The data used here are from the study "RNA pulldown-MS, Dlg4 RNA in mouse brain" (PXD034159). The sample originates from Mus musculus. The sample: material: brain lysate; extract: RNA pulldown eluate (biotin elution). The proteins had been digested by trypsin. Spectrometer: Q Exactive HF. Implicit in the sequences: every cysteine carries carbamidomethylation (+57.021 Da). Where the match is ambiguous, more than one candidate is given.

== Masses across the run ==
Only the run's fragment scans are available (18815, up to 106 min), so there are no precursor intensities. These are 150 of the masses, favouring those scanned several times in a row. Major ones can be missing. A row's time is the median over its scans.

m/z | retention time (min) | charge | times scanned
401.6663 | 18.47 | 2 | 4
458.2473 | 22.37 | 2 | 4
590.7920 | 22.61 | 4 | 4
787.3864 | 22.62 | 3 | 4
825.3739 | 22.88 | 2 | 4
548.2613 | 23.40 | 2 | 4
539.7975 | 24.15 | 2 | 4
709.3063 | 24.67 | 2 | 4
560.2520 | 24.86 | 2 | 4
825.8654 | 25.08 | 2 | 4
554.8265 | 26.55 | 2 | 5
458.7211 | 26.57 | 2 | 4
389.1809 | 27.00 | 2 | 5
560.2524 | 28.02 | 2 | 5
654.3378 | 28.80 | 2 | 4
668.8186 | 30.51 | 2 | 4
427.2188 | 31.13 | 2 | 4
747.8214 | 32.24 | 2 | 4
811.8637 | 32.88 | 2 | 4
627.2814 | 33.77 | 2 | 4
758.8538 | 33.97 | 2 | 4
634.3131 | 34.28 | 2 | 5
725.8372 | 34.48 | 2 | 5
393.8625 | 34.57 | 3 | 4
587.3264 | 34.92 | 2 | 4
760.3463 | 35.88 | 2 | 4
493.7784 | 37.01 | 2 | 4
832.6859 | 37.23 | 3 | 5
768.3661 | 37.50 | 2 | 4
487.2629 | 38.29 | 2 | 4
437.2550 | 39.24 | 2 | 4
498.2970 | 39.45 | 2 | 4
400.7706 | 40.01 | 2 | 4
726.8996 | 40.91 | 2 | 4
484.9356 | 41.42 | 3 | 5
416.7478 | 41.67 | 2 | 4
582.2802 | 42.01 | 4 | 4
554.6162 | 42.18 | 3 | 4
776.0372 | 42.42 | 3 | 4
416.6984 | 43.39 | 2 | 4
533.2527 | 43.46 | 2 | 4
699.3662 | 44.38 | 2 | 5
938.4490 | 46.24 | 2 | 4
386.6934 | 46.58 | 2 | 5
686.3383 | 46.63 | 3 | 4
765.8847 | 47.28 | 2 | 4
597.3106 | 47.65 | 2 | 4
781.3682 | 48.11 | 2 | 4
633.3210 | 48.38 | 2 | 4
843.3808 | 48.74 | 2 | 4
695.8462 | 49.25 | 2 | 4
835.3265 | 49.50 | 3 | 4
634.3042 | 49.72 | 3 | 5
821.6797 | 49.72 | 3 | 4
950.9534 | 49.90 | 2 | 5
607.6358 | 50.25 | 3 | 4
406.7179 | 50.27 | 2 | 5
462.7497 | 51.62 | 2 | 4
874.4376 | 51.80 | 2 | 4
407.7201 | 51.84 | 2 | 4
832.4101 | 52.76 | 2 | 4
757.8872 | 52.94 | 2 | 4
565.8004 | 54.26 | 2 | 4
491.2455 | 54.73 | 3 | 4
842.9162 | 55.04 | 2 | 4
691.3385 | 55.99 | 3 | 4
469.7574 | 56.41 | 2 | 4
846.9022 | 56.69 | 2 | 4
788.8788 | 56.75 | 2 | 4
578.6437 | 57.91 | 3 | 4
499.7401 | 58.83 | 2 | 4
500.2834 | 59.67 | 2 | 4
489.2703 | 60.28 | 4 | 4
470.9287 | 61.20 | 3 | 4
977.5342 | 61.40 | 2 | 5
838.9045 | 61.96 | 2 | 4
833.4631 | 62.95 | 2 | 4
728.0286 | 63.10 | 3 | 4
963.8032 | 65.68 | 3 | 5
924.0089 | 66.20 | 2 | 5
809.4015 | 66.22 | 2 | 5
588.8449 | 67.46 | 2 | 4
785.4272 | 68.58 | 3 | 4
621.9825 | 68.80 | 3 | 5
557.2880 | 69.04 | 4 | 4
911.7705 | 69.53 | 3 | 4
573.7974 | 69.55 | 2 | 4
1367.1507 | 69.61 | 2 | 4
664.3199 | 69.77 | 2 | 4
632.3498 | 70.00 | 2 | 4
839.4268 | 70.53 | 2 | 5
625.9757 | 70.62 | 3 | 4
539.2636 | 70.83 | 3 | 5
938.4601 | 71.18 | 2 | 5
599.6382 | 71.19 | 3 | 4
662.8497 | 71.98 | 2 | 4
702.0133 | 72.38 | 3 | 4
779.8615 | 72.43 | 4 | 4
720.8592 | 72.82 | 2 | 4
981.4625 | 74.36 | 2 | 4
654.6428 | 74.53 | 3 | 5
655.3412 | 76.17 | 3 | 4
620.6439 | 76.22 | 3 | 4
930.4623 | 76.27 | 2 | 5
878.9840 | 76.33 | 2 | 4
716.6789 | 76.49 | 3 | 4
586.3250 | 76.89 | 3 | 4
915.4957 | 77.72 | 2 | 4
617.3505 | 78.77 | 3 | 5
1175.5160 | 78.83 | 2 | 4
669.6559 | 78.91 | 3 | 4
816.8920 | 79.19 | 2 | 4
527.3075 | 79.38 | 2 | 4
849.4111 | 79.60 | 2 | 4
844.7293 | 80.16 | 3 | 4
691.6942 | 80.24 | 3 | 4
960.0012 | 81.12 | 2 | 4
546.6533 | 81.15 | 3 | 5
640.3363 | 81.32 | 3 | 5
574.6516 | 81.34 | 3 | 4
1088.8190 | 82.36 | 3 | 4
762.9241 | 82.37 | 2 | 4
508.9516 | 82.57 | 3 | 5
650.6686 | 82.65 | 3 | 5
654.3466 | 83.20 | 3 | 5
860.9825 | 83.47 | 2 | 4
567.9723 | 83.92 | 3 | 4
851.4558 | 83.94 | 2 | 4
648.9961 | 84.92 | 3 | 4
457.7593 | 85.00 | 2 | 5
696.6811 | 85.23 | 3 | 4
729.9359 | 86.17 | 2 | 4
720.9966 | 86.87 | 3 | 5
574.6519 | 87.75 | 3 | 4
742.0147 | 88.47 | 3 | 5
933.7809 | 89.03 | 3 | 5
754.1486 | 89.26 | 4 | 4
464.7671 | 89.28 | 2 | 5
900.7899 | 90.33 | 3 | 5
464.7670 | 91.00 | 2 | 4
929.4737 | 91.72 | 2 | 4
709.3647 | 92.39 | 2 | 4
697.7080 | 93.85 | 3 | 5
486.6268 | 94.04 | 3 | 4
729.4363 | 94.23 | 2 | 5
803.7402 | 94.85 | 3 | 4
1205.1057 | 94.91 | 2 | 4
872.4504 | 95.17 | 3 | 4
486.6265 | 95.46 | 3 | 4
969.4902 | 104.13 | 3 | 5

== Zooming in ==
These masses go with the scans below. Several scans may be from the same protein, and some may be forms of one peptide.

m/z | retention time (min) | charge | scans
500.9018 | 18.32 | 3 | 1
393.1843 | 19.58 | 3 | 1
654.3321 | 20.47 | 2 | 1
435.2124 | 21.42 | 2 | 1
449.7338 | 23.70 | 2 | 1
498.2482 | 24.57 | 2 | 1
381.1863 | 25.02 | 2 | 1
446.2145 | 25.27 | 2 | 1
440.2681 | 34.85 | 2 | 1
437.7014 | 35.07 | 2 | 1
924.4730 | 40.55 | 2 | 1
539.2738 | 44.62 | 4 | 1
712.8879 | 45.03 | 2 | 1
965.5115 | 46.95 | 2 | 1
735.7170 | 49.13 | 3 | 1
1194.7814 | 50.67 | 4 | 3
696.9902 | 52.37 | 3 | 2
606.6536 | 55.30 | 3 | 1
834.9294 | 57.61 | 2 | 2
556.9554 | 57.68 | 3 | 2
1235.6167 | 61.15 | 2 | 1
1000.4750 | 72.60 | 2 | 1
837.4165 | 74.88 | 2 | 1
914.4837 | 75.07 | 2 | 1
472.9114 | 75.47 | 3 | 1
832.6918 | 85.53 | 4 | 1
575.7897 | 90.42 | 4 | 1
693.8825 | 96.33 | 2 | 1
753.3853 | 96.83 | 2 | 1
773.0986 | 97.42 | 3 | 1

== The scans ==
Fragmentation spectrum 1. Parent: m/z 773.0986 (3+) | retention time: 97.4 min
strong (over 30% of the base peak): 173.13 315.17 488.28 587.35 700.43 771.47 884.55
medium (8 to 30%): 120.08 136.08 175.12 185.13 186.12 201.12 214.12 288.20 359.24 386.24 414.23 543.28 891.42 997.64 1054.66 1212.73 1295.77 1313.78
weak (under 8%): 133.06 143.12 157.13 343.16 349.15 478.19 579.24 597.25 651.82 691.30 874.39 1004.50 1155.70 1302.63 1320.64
Peptide matches:
* SLNVESNFITGTGILALVEALR (almost certain)
Source protein: Tropomodulin-2 (Tmod2, Q9JKK7)
Assigned peaks: {"120.08": "imm(F)", "157.13": "int. LA-CO", "173.13": "a2", "175.12": "y1", "185.13": "int. LA", "186.12": "int. NV-CO", "201.12": "b2", "214.12": "int. NV", "288.20": "y2", "315.17": "b3", "343.16": "int. NVE", "349.15": "int. SNF", "359.24": "y3", "386.24": "y7^2", "414.23": "b4", "478.19": "int. ESNF", "488.28": "y4", "543.28": "b5", "587.35": "y5", "700.43": "y6", "771.47": "y7", "874.39": "b8-NH3", "884.55": "y8", "891.42": "b8", "997.64": "y9", "1004.50": "b9", "1054.66": "y10", "1155.70": "y11", "1212.73": "y12", "1295.77": "y13-H2O", "1302.63": "b13-H2O", "1313.78": "y13", "1320.64": "b13"}

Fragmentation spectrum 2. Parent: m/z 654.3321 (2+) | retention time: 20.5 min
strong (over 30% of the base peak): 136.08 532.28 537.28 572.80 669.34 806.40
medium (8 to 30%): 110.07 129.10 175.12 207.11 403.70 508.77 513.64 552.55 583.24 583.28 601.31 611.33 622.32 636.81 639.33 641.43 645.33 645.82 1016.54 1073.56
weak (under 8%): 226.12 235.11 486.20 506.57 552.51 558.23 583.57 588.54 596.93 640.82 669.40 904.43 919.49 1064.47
Peptide matches:
* YAGPLHHQTQR (almost certain)
Source protein: ELAV-like protein 3 (Elavl3, Q60900)
Assigned peaks: {"110.07": "imm(H)", "136.08": "imm(Y)", "175.12": "y1", "207.11": "a2", "226.12": "int. AGP", "235.11": "b2", "403.70": "y6^2", "508.77": "y8^2", "532.28": "y4", "537.28": "y9^2", "572.80": "y10^2", "611.33": "a6", "639.33": "b6", "645.33": "prec-H2O^2", "645.82": "prec-NH3^2", "669.34": "y5", "806.40": "y6", "904.43": "b8", "919.49": "y7", "1016.54": "y8", "1073.56": "y9"}

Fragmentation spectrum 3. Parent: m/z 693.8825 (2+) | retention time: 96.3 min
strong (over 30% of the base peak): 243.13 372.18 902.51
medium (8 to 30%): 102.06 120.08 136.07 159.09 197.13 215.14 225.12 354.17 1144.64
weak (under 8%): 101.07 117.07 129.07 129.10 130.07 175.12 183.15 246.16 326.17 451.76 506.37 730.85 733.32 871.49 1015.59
Peptide matches:
* EIEIPLGELFAR (highly likely)
Source protein: F-box only protein 41 (Fbxo41, Q6NS60)
Assigned peaks: {"102.06": "a1", "120.08": "imm(F)", "175.12": "y1", "215.14": "a2", "225.12": "b2-H2O", "243.13": "b2", "246.16": "y2", "354.17": "b3-H2O", "372.18": "b3", "451.76": "y8^2", "902.51": "y8", "1015.59": "y9", "1144.64": "y10"}

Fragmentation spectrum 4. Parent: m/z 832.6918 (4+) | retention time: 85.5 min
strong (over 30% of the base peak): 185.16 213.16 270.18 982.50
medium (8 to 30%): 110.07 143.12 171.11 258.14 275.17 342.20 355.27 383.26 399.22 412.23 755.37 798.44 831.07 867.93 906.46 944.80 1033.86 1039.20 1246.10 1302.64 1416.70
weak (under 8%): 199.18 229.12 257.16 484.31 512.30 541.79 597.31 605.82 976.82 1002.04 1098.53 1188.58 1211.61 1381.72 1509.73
Peptide matches:
* LVGILDILDEENRLPQPSDQHFTSVVHQK (highly likely)
Source protein: Unconventional myosin-VI (Myo6, Q64331)
Assigned peaks: {"110.07": "imm(H)", "143.12": "int. GI-CO", "171.11": "int. GI", "185.16": "a2", "213.16": "b2", "229.12": "int. LD", "257.16": "y2-H2O", "258.14": "y2-NH3", "270.18": "b3", "275.17": "y2", "342.20": "int. ILD", "355.27": "a4", "383.26": "b4", "399.22": "int. GILD", "412.23": "y3", "541.79": "y9^2", "597.31": "y10-NH3^2", "605.82": "y10^2", "755.37": "y13^2", "798.44": "y7", "831.07": "y21^3", "867.93": "y15^2", "906.46": "y23^3", "944.80": "y24^3", "982.50": "y25^3", "1002.04": "b18^2", "1039.20": "y27^3", "1188.58": "y20^2", "1246.10": "y21^2", "1302.64": "y22^2", "1416.70": "y24^2", "1509.73": "y13"}

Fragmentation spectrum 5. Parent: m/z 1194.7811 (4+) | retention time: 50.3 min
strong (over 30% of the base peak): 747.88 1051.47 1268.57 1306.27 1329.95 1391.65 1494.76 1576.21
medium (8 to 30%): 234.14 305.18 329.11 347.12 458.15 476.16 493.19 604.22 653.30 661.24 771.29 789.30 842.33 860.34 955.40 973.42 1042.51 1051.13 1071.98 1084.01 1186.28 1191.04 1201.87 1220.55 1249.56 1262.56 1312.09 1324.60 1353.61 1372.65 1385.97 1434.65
Peptide matches: unassigned

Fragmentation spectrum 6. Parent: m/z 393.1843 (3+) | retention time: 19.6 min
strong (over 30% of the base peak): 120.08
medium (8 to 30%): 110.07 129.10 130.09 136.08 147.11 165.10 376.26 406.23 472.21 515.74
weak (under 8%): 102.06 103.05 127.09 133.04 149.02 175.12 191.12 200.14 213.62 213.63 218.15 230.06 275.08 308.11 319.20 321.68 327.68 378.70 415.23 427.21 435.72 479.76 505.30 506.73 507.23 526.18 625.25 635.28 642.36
Peptide matches:
* FCNNHVSTAK (almost certain)
Source protein: Phospholipid-transporting ATPase IA (Atp8a1, P70704)
Assigned peaks: {"110.07": "imm(H)", "120.08": "imm(F)", "129.10": "y1-H2O", "130.09": "y1-NH3", "133.04": "imm(C(cam))", "147.11": "y1", "200.14": "y2-H2O", "218.15": "y2", "275.08": "int. CN", "308.11": "b2", "319.20": "y3", "321.68": "y6^2", "378.70": "y7^2", "406.23": "y4", "427.21": "y8-NH3^2", "435.72": "y8^2", "505.30": "y5", "506.73": "y9-H2O^2", "515.74": "y9^2", "526.18": "int. CNNH", "642.36": "y6"}

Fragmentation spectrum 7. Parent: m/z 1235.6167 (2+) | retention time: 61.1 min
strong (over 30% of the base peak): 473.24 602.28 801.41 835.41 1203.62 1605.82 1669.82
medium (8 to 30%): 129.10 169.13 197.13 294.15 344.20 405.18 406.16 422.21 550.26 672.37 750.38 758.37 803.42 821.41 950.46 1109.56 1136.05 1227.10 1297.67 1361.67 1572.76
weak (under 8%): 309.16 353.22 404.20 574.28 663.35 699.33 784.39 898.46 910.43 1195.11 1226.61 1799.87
Peptide matches:
* AKPVFEEPPNPTNVEASLQQM(ox)K (almost certain)
Source protein: Tropomodulin-2 (Tmod2, Q9JKK7)
Assigned peaks: {"129.10": "y1-H2O", "169.13": "int. PV-CO", "197.13": "int. PV", "294.15": "y2", "309.16": "int. PPN", "344.20": "int. PVF", "404.20": "y3-H2O", "405.18": "y3-NH3", "406.16": "int. FEE", "422.21": "y3", "473.24": "int. PVFE", "550.26": "y4", "602.28": "int. PVFEE", "663.35": "y5", "672.37": "b6", "699.33": "int. PVFEEP", "750.38": "y6", "784.39": "b7-NH3", "801.41": "b7", "803.42": "y15-CH4SO^2", "821.41": "y7", "835.41": "y15^2", "898.46": "b8", "950.46": "y8", "1109.56": "b10", "1136.05": "y20^2", "1203.62": "prec-CH4SO^2", "1226.61": "prec-H2O^2", "1227.10": "prec-NH3^2", "1297.67": "y12-CH4SO", "1361.67": "y12", "1572.76": "y14", "1605.82": "y15-CH4SO", "1669.82": "y15"}

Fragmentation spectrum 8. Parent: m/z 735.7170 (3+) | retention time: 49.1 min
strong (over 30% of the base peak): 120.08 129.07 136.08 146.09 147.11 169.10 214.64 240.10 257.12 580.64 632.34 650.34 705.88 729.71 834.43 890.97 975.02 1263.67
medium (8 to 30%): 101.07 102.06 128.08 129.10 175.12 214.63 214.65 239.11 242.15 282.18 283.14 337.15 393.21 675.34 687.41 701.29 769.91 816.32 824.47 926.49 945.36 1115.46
Peptide matches:
* QQPALEQFPEAAAHSTPVKR (almost certain)
Source protein: Band 4.1-like protein 3 (Epb41l3, Q9WV92)
Assigned peaks: {"101.07": "a1", "102.06": "imm(E)", "120.08": "imm(F)", "169.10": "int. PA", "175.12": "y1", "239.11": "b2-H2O", "240.10": "b2-NH3", "257.12": "b2", "282.18": "int. PAL", "337.15": "b3-NH3", "632.34": "y12^2", "650.34": "y18^3", "687.41": "y6", "705.88": "y13^2", "729.71": "prec-H2O^3", "769.91": "y14^2", "824.47": "y7", "834.43": "y15^2", "890.97": "y16^2", "926.49": "y17^2", "975.02": "y18^2", "1263.67": "y12"}

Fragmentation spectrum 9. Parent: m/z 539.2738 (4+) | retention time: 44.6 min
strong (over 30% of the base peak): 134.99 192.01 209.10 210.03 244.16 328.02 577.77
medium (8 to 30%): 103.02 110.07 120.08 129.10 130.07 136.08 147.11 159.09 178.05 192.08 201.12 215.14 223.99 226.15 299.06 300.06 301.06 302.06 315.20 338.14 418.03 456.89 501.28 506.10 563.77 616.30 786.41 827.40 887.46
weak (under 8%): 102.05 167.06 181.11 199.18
Peptide matches: no reliable match

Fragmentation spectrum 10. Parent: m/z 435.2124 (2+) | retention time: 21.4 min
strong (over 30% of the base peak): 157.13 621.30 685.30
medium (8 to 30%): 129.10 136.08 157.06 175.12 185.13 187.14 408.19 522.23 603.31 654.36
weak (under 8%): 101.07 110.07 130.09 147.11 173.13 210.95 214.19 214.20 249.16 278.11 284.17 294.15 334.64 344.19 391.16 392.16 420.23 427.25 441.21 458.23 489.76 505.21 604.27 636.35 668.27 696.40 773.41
Peptide matches:
* AIYNNM(ox)K (almost certain)
Source protein: Sarcoplasmic/endoplasmic reticulum calcium ATPase 2 (Atp2a2, O55143) (or a close relative)
Assigned peaks: {"129.10": "y1-H2O", "130.09": "y1-NH3", "136.08": "imm(Y)", "147.11": "y1", "157.13": "a2", "185.13": "b2", "278.11": "int. YN", "294.15": "y2", "334.64": "y5-NH3^2", "344.19": "y3-CH4SO", "391.16": "y3-NH3", "392.16": "int. YNN", "408.19": "y3", "458.23": "y4-CH4SO", "505.21": "y4-NH3", "522.23": "y4", "621.30": "y5-CH4SO", "668.27": "y5-NH3", "685.30": "y5"}

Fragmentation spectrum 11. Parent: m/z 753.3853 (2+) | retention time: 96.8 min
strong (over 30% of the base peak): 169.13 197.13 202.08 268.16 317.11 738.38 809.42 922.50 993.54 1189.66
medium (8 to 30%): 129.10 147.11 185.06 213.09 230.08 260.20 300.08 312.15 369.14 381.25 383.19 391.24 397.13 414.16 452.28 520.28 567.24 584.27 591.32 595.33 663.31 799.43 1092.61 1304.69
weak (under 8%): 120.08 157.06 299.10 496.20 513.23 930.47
Peptide matches:
* SNDPVALAFAEMLK (almost certain)
Source protein: Tropomodulin-2 (Tmod2, Q9JKK7)
Assigned peaks: {"120.08": "imm(F)", "129.10": "y1-H2O", "147.11": "y1", "169.13": "int. PV-CO", "185.06": "b2-NH3", "197.13": "int. PV", "202.08": "b2", "213.09": "int. DP", "230.08": "int. ND", "260.20": "y2", "268.16": "int. PVA", "299.10": "b3-H2O", "300.08": "b3-NH3", "312.15": "int. DPV", "317.11": "b3", "381.25": "int. PVAL", "383.19": "int. DPVA", "391.24": "y3", "397.13": "b4-NH3", "414.16": "b4", "452.28": "int. PVALA", "496.20": "b5-NH3", "513.23": "b5", "520.28": "y4", "567.24": "b6-NH3", "584.27": "b6", "591.32": "y5", "595.33": "y11^2", "738.38": "y6", "809.42": "y7", "922.50": "y8", "993.54": "y9", "1092.61": "y10", "1189.66": "y11", "1304.69": "y12"}

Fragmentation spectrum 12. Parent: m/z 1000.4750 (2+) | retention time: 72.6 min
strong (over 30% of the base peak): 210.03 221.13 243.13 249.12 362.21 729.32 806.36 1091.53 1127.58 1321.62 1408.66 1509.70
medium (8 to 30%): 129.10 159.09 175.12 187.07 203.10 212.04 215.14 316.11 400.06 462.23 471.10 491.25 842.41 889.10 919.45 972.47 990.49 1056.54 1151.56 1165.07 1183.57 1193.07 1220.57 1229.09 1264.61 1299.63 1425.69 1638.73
Peptide matches:
* TFLETSTETALTNEWEK (almost certain)
Source protein: Band 4.1-like protein 3 (Epb41l3, Q9WV92)
Assigned peaks: {"129.10": "y1-H2O", "159.09": "imm(W)", "215.14": "int. LT", "221.13": "a2", "243.13": "int. LE", "249.12": "b2", "362.21": "b3", "462.23": "y3", "491.25": "b4", "806.36": "y6", "919.45": "y7", "972.47": "y8-H2O", "990.49": "y8", "1091.53": "y9", "1220.57": "y10", "1321.62": "y11", "1408.66": "y12", "1509.70": "y13", "1638.73": "y14"}

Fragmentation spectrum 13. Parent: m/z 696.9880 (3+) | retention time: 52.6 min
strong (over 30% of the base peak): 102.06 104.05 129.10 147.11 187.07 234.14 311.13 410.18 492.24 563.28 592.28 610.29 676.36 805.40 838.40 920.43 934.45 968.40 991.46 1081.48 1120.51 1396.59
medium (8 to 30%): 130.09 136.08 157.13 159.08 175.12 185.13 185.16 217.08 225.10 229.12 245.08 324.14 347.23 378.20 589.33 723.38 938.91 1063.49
Peptide matches:
* SHNASIIDMGEESENQLSK (almost certain)
Source protein: Calcium-dependent secretion activator 1 (Cadps, Q80TJ1)
Assigned peaks: {"102.06": "imm(E)", "104.05": "imm(M)", "129.10": "y1-H2O", "130.09": "y1-NH3", "147.11": "y1", "159.08": "int. AS", "187.07": "int. GE", "217.08": "int. ES", "225.10": "b2", "229.12": "int. ID", "234.14": "y2", "347.23": "y3", "410.18": "b4", "589.33": "y5", "592.28": "b6-H2O", "610.29": "b6", "723.38": "b7", "805.40": "y7", "838.40": "b8", "934.45": "y8", "1063.49": "y9", "1120.51": "y10"}

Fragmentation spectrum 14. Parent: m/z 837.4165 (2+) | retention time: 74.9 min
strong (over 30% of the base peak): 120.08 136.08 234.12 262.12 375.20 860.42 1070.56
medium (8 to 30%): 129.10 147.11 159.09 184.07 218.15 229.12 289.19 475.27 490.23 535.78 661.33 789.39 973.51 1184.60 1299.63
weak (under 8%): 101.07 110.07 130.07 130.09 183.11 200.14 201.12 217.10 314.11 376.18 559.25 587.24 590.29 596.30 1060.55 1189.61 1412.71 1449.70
Peptide matches:
* KMETNYQRFTIDK (highly likely)
Source protein: Elongator complex protein 1 (Elp1, Q7TT37)
Assigned peaks: {"101.07": "imm(Q)", "120.08": "imm(F)", "129.10": "y1-H2O", "130.09": "y1-NH3", "136.08": "imm(Y)", "147.11": "y1", "490.23": "b4", "535.78": "y8^2", "587.24": "b5-NH3", "1070.56": "y8", "1184.60": "y9", "1299.63": "b10", "1412.71": "b11"}
Apparently also in the isolation window: NFINNPLAQADWAAK [z=2] - y2 218.15, b2 262.12, y3 289.19, b3 375.20, y4 475.27, y5 590.29, y6 661.33, y7 789.39, y9 973.51

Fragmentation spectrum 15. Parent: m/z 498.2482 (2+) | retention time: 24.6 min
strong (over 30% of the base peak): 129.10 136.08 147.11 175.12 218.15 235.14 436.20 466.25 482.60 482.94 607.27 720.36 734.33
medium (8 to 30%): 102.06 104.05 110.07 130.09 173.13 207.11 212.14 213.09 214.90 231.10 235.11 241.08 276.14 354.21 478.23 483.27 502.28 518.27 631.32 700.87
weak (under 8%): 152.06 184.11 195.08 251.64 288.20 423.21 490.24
Peptide matches:
* M(ox)KLEMEAK (almost certain)
Source protein: Unconventional myosin-VI (Myo6, Q64331)
Assigned peaks: {"102.06": "imm(E)", "104.05": "imm(M)", "129.10": "y1-H2O", "130.09": "y1-NH3", "147.11": "y1", "212.14": "b2-CH4SO", "218.15": "y2", "276.14": "b2", "466.25": "prec-CH4SO^2", "478.23": "y4", "518.27": "b4", "607.27": "y5", "720.36": "y6"}

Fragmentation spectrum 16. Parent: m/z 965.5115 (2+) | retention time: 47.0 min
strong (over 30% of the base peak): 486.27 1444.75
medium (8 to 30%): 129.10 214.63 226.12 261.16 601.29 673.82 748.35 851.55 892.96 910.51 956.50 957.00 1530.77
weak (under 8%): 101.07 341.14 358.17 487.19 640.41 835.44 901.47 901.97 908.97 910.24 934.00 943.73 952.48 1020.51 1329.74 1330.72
Peptide matches:
* IPFIRPADQYKDPQNK (highly likely)
Source protein: Unconventional myosin-VI (Myo6, Q64331)
Assigned peaks: {"101.07": "imm(Q)", "129.10": "y1-H2O", "226.12": "int. PQ", "261.16": "y2", "341.14": "int. DPQ", "486.27": "y4", "601.29": "y5", "835.44": "b14^2", "908.97": "y15^2", "910.51": "b8", "956.50": "prec-H2O^2", "957.00": "prec-NH3^2", "1020.51": "y8", "1329.74": "b11", "1444.75": "b12"}

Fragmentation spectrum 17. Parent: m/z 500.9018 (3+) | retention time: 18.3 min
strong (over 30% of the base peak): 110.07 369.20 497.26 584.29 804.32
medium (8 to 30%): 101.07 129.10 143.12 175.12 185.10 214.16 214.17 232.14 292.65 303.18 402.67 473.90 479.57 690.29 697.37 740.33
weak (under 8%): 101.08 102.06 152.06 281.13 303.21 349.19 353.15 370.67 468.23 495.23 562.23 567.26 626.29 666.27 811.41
Peptide matches:
* EREM(ox)QNLSQHGR (almost certain)
Source protein: Secretory carrier-associated membrane protein 1 (Scamp1, Q8K021)
Assigned peaks: {"101.07": "imm(Q)", "102.06": "a1", "110.07": "imm(H)", "175.12": "y1", "185.10": "y3^2", "232.14": "y2", "292.65": "y5^2", "369.20": "y3", "402.67": "b6^2", "479.57": "prec-CH4SO^3", "495.23": "prec-NH3^3", "497.26": "y4", "562.23": "b4", "567.26": "y5-NH3", "584.29": "y5", "626.29": "b5-CH4SO", "690.29": "b5", "697.37": "y6", "740.33": "b6-CH4SO", "804.32": "b6", "811.41": "y7"}

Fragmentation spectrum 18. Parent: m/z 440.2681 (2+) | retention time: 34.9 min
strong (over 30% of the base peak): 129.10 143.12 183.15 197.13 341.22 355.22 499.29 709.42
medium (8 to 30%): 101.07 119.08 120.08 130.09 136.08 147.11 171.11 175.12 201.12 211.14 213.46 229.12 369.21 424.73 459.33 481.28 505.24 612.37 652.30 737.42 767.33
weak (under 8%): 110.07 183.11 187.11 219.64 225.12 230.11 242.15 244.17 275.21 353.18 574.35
Peptide matches:
* AVPIGTPPK (almost certain)
Source protein: Protein PAT1 homolog 1 (Patl1, Q3TC46)
Assigned peaks: {"129.10": "y1-H2O", "130.09": "y1-NH3", "143.12": "a2", "147.11": "y1", "171.11": "b2", "183.15": "int. PI-CO", "197.13": "int. VP", "211.14": "int. PI", "244.17": "y2", "341.22": "y3", "353.18": "int. GTPP", "355.22": "y7^2", "369.21": "int. PIGT", "481.28": "y5-H2O", "499.29": "y5", "612.37": "y6", "709.42": "y7"}

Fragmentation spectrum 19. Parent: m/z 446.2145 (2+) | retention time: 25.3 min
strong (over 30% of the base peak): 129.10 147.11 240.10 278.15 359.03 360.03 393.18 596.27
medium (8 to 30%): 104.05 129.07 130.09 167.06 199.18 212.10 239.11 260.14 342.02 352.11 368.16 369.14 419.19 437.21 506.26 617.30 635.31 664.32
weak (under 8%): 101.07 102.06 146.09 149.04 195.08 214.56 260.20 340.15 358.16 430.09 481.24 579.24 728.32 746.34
Peptide matches:
* QQEIDMK (almost certain)
Source protein: Unconventional myosin-VI (Myo6, Q64331)
Assigned peaks: {"101.07": "a1", "102.06": "imm(E)", "104.05": "imm(M)", "129.10": "y1-H2O", "130.09": "y1-NH3", "147.11": "y1", "239.11": "b2-H2O", "240.10": "b2-NH3", "260.14": "y2-H2O", "278.15": "y2", "340.15": "int. EID-H2O", "358.16": "int. EID", "368.16": "b3-H2O", "369.14": "b3-NH3", "393.18": "y3", "437.21": "prec-H2O^2", "481.24": "b4-H2O", "506.26": "y4", "596.27": "b5-H2O", "617.30": "y5-H2O", "635.31": "y5", "746.34": "y6-NH3"}

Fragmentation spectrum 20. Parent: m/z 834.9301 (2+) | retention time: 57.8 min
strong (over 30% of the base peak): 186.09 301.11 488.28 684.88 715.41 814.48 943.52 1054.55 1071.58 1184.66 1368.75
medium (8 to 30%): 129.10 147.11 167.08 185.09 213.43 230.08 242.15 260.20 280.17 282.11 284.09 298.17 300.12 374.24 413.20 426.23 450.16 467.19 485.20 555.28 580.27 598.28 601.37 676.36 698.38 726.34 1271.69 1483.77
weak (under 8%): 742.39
Peptide matches:
* ANDPSLQEVNLNNIK (almost certain)
Source protein: Tropomodulin-2 (Tmod2, Q9JKK7)
Assigned peaks: {"129.10": "y1-H2O", "147.11": "y1", "167.08": "int. PS-H2O", "185.09": "int. PS", "186.09": "b2", "230.08": "int. ND", "242.15": "int. LQ", "260.20": "y2", "280.17": "int. PSL-H2O", "282.11": "int. DPS-H2O", "284.09": "b3-NH3", "298.17": "int. PSL", "300.12": "int. DPS", "301.11": "b3", "374.24": "y3", "413.20": "int. DPSL", "426.23": "int. PSLQ", "467.19": "b5-H2O", "485.20": "b5", "488.28": "y4", "555.28": "int. PSLQE", "580.27": "b6-H2O", "598.28": "b6", "601.37": "y5", "676.36": "y12-NH3^2", "684.88": "y12^2", "698.38": "y6-NH3", "715.41": "y6", "726.34": "b7", "742.39": "y13^2", "814.48": "y7", "943.52": "y8", "1054.55": "y9-NH3", "1071.58": "y9", "1184.66": "y10", "1271.69": "y11", "1368.75": "y12", "1483.77": "y13"}

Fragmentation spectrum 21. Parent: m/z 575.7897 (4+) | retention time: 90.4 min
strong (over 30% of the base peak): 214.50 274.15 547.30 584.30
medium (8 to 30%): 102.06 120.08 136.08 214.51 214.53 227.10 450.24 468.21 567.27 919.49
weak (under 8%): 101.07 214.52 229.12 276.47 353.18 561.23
Peptide matches:
* QLENVLDDLDPESATLPAGFR (about even)
Source protein: Tropomodulin-2 (Tmod2, Q9JKK7), if the peptide is right
Assigned peaks: {"101.07": "a1", "102.06": "imm(E)", "120.08": "imm(F)", "227.10": "int. PE", "229.12": "int. LD", "274.15": "y5^2", "353.18": "b3-H2O", "450.24": "y4", "468.21": "b4-NH3", "547.30": "y5", "567.27": "b5-NH3", "584.30": "b5", "919.49": "y9"}

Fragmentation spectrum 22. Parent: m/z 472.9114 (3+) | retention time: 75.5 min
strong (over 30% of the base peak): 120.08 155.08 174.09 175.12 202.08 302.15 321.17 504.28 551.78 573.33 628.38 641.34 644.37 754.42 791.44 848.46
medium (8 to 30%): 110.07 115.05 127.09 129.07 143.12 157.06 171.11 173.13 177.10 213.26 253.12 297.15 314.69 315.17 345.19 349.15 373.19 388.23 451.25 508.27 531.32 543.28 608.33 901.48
Peptide matches:
* NSISNFLHSLER (almost certain)
Source protein: Acetyl-CoA carboxylase 1 (Acaca, Q5SWU9)
Assigned peaks: {"110.07": "imm(H)", "120.08": "imm(F)", "174.09": "a2", "175.12": "y1", "202.08": "b2", "297.15": "b3-H2O", "315.17": "b3", "321.17": "y5^2", "349.15": "int. SNF", "451.25": "y7^2", "504.28": "y4", "508.27": "y8^2", "543.28": "y9-NH3^2", "551.78": "y9^2", "608.33": "y10^2", "641.34": "y5", "754.42": "y6", "901.48": "y7"}

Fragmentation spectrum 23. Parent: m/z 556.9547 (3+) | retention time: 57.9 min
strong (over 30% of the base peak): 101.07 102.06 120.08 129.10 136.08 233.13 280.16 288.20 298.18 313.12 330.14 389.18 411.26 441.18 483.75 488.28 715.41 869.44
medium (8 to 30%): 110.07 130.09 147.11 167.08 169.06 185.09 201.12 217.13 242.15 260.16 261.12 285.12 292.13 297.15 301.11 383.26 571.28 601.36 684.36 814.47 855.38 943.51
Same neutral mass as scan 20, at another charge and at about the same time. Recurring here: scan 20's b3, y1, y4, y5, y6, y7 and y8.
Peptide matches:
* ANDPSLQEVNLNNIK (almost certain)
Source protein: Tropomodulin-2 (Tmod2, Q9JKK7)
Assigned peaks: {"101.07": "imm(Q)", "102.06": "imm(E)", "129.10": "y1-H2O", "130.09": "y1-NH3", "147.11": "y1", "169.06": "b2-NH3", "301.11": "b3", "488.28": "y4", "601.36": "y5", "715.41": "y6", "814.47": "y7", "855.38": "b8", "943.51": "y8"}

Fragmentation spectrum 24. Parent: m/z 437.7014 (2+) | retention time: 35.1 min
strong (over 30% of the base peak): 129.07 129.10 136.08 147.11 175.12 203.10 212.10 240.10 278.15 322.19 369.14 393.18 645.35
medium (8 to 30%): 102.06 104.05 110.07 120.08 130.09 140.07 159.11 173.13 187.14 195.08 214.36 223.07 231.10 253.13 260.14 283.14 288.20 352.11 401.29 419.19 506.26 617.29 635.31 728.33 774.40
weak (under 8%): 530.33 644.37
Compared with scan 19, the neutral mass is about 17.03 Da lighter. Shared peaks include scan 19's y1, y2, y3, y4 and y5.
Peptide matches:
* (pyro)-QQEIDMK (almost certain)
Source protein: Unconventional myosin-VI (Myo6, Q64331)
Assigned peaks: {"102.06": "imm(E)", "104.05": "imm(M)", "129.10": "y1-H2O", "130.09": "y1-NH3", "147.11": "y1", "212.10": "a2", "223.07": "b2-NH3", "240.10": "b2", "260.14": "y2-H2O", "278.15": "y2", "352.11": "b3-NH3", "369.14": "b3", "393.18": "y3", "506.26": "y4", "617.29": "y5-H2O", "635.31": "y5"}

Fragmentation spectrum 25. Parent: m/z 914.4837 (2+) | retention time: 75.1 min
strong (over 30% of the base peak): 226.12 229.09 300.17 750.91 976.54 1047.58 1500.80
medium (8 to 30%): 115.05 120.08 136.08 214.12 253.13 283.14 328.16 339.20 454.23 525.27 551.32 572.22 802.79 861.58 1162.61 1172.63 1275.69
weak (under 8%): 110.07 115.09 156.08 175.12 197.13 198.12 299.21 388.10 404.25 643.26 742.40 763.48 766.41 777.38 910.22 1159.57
Peptide matches:
* GGNVPQLDAPISQFSGLK (almost certain)
Source protein: Calcium-dependent secretion activator 1 (Cadps, Q80TJ1)
Assigned peaks: {"115.05": "b2", "120.08": "imm(F)", "197.13": "int. VP", "198.12": "int. PQ-CO", "214.12": "int. NV", "226.12": "int. PQ", "229.09": "b3", "299.21": "y3-H2O", "300.17": "a4", "328.16": "b4", "339.20": "int. PQL", "404.25": "y4", "454.23": "int. PQLD", "525.27": "int. PQLDA", "551.32": "y5", "742.40": "y14-NH3^2", "750.91": "y14^2", "766.41": "y7", "976.54": "y9", "1047.58": "y10", "1162.61": "y11", "1275.69": "y12", "1500.80": "y14"}

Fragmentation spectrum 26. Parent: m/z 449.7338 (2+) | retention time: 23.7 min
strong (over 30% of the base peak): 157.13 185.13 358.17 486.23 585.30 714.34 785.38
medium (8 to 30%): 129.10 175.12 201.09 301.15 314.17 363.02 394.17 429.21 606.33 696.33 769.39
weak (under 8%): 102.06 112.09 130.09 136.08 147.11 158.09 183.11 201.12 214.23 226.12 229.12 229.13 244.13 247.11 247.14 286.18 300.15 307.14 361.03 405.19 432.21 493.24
Peptide matches:
* IAEEPSPR (almost certain)
Source protein: SH3 domain-binding protein 2 (Sh3bp2, Q06649)
Assigned peaks: {"102.06": "imm(E)", "112.09": "imm(R-NH3)", "157.13": "a2", "158.09": "y1-NH3", "175.12": "y1", "185.13": "b2", "201.09": "int. AE", "286.18": "a3", "314.17": "b3", "585.30": "y5", "696.33": "y6-H2O", "714.34": "y6", "785.38": "y7"}

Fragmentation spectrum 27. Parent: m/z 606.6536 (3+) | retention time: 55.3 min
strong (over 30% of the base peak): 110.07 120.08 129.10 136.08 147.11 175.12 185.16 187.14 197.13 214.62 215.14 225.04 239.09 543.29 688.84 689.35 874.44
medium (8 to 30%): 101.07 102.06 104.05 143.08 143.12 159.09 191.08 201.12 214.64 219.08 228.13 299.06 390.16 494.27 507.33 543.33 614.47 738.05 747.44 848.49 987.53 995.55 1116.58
Peptide matches:
* LTINPYEISGCPKPTK (highly likely)
Source protein: Proteasome activator complex subunit 4 (Psme4, Q5SSW2)
Assigned peaks: {"102.06": "imm(E)", "129.10": "y1-H2O", "136.08": "imm(Y)", "147.11": "y1", "187.14": "a2", "197.13": "b2-H2O", "215.14": "b2", "390.16": "int. PYE", "494.27": "y9^2", "688.84": "y12^2", "689.35": "y12^2 iso1", "874.44": "y8", "987.53": "y9", "1116.58": "y10"}

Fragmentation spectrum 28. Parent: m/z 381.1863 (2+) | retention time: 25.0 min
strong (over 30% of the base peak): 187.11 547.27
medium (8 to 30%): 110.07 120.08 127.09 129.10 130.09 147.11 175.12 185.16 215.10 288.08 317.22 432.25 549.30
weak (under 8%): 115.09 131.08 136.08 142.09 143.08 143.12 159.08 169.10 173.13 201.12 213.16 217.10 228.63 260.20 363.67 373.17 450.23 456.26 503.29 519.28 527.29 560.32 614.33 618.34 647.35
Peptide matches:
* DVDDGLK (almost certain)
Source protein: Acetyl-CoA carboxylase 1 (Acaca, Q5SWU9)
Assigned peaks: {"129.10": "y1-H2O", "130.09": "y1-NH3", "147.11": "y1", "187.11": "a2", "215.10": "b2", "260.20": "y2", "288.08": "int. DDG", "317.22": "y3", "432.25": "y4", "547.27": "y5"}

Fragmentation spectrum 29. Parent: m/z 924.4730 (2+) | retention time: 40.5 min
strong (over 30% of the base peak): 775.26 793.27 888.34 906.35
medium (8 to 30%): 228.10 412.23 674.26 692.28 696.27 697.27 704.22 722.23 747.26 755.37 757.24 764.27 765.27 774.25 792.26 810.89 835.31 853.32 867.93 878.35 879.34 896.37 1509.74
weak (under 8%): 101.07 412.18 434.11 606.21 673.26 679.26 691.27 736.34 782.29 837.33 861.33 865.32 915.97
Against scan 4, the neutral mass is about 1479.81 Da lighter. Recurring here: that scan's y3, y13, y13^2 and y15^2.
Peptide matches:
* LPQPSDQHFTSVVHQK (about even)
Source protein: Unconventional myosin-VI (Myo6, Q64331), if the peptide is right
Assigned peaks: {"101.07": "imm(Q)", "412.23": "y3", "755.37": "y13^2", "810.89": "y14-NH3^2", "867.93": "y15^2", "915.97": "prec-NH3^2", "1509.74": "y13"}

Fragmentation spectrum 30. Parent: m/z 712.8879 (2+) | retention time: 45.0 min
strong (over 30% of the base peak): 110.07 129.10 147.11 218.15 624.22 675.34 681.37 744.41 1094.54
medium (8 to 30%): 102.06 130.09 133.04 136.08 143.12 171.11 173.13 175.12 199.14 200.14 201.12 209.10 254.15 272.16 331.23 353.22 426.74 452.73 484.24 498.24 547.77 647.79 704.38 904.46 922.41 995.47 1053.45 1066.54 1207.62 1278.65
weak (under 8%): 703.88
Peptide matches:
* RPGAALDPGCVIAK (highly likely)
Source protein: Acetyl-CoA carboxylase 1 (Acaca, Q5SWU9)
Assigned peaks: {"129.10": "y1-H2O", "130.09": "y1-NH3", "133.04": "imm(C(cam))", "147.11": "y1", "200.14": "y2-H2O", "201.12": "y2-NH3", "218.15": "y2", "331.23": "y3", "498.24": "b10^2", "547.77": "b11^2", "681.37": "b7", "703.88": "prec-H2O^2", "704.38": "prec-NH3^2", "744.41": "y7", "995.47": "b10", "1066.54": "a11", "1094.54": "b11", "1207.62": "b12", "1278.65": "b13"}

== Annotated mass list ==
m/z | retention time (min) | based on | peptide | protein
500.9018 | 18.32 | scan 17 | EREM(ox)QNLSQHGR | Scamp1
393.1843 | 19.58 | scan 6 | FCNNHVSTAK | Atp8a1
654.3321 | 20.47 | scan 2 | YAGPLHHQTQR | Elavl3
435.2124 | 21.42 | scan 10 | AIYNNM(ox)K | Atp2a2 (or a close relative)
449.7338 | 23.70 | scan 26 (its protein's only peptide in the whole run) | IAEEPSPR | Sh3bp2 (rests on one peptide)
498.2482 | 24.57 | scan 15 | M(ox)KLEMEAK | Myo6
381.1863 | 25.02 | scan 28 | DVDDGLK | Acaca
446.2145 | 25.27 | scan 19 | QQEIDMK | Myo6
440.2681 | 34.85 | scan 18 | AVPIGTPPK | Patl1
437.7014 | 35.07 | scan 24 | (pyro)-QQEIDMK | Myo6
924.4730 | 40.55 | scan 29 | LPQPSDQHFTSVVHQK (uncertain) | Myo6, if the peptide is right
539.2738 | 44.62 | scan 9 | not assigned | -
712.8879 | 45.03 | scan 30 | RPGAALDPGCVIAK | Acaca
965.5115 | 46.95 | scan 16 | IPFIRPADQYKDPQNK | Myo6
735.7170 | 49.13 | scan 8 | QQPALEQFPEAAAHSTPVKR | Epb41l3
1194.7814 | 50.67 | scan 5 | not assigned | -
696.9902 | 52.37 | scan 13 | SHNASIIDMGEESENQLSK | Cadps
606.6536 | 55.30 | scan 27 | LTINPYEISGCPKPTK | Psme4
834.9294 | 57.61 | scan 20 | ANDPSLQEVNLNNIK | Tmod2
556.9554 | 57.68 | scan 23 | ANDPSLQEVNLNNIK | Tmod2
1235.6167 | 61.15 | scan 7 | AKPVFEEPPNPTNVEASLQQM(ox)K | Tmod2
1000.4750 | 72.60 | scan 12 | TFLETSTETALTNEWEK | Epb41l3
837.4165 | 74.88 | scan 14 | KMETNYQRFTIDK | Elp1
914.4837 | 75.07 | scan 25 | GGNVPQLDAPISQFSGLK | Cadps
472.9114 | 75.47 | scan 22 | NSISNFLHSLER | Acaca
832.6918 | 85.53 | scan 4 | LVGILDILDEENRLPQPSDQHFTSVVHQK | Myo6
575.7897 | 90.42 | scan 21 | QLENVLDDLDPESATLPAGFR (uncertain) | Tmod2, if the peptide is right
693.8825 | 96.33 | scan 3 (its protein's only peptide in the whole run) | EIEIPLGELFAR | Fbxo41 (rests on one peptide)
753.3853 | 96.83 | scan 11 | SNDPVALAFAEMLK | Tmod2
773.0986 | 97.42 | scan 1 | SLNVESNFITGTGILALVEALR | Tmod2

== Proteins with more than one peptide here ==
- Scans 1, 7, 11, 20 and 23: 4 peptides of Tropomodulin-2 (Tmod2, Q9JKK7). These scans cover residues 172-208, 238-251 and 258-279 of its 351 residues. Scan 21 may belong here too.
- Scans 4, 15, 16, 19 and 24: 4 peptides of Unconventional myosin-VI (Myo6, Q64331). These scans cover residues 522-550, 956-963, 1136-1142 and 1150-1165 of its 1262 residues. Scan 29 may belong here too.
- Scans 8 and 12: 2 peptides of Band 4.1-like protein 3 (Epb41l3, Q9WV92). These scans cover residues 49-68 and 580-596 of its 929 residues.
- Scans 13 and 25: 2 peptides of Calcium-dependent secretion activator 1 (Cadps, Q80TJ1). These scans cover residues 371-389 and 640-657 of its 1355 residues.
- Scans 22, 28 and 30: 3 peptides of Acetyl-CoA carboxylase 1 (Acaca, Q5SWU9). These scans cover residues 292-298, 645-656 and 803-816 of its 2345 residues.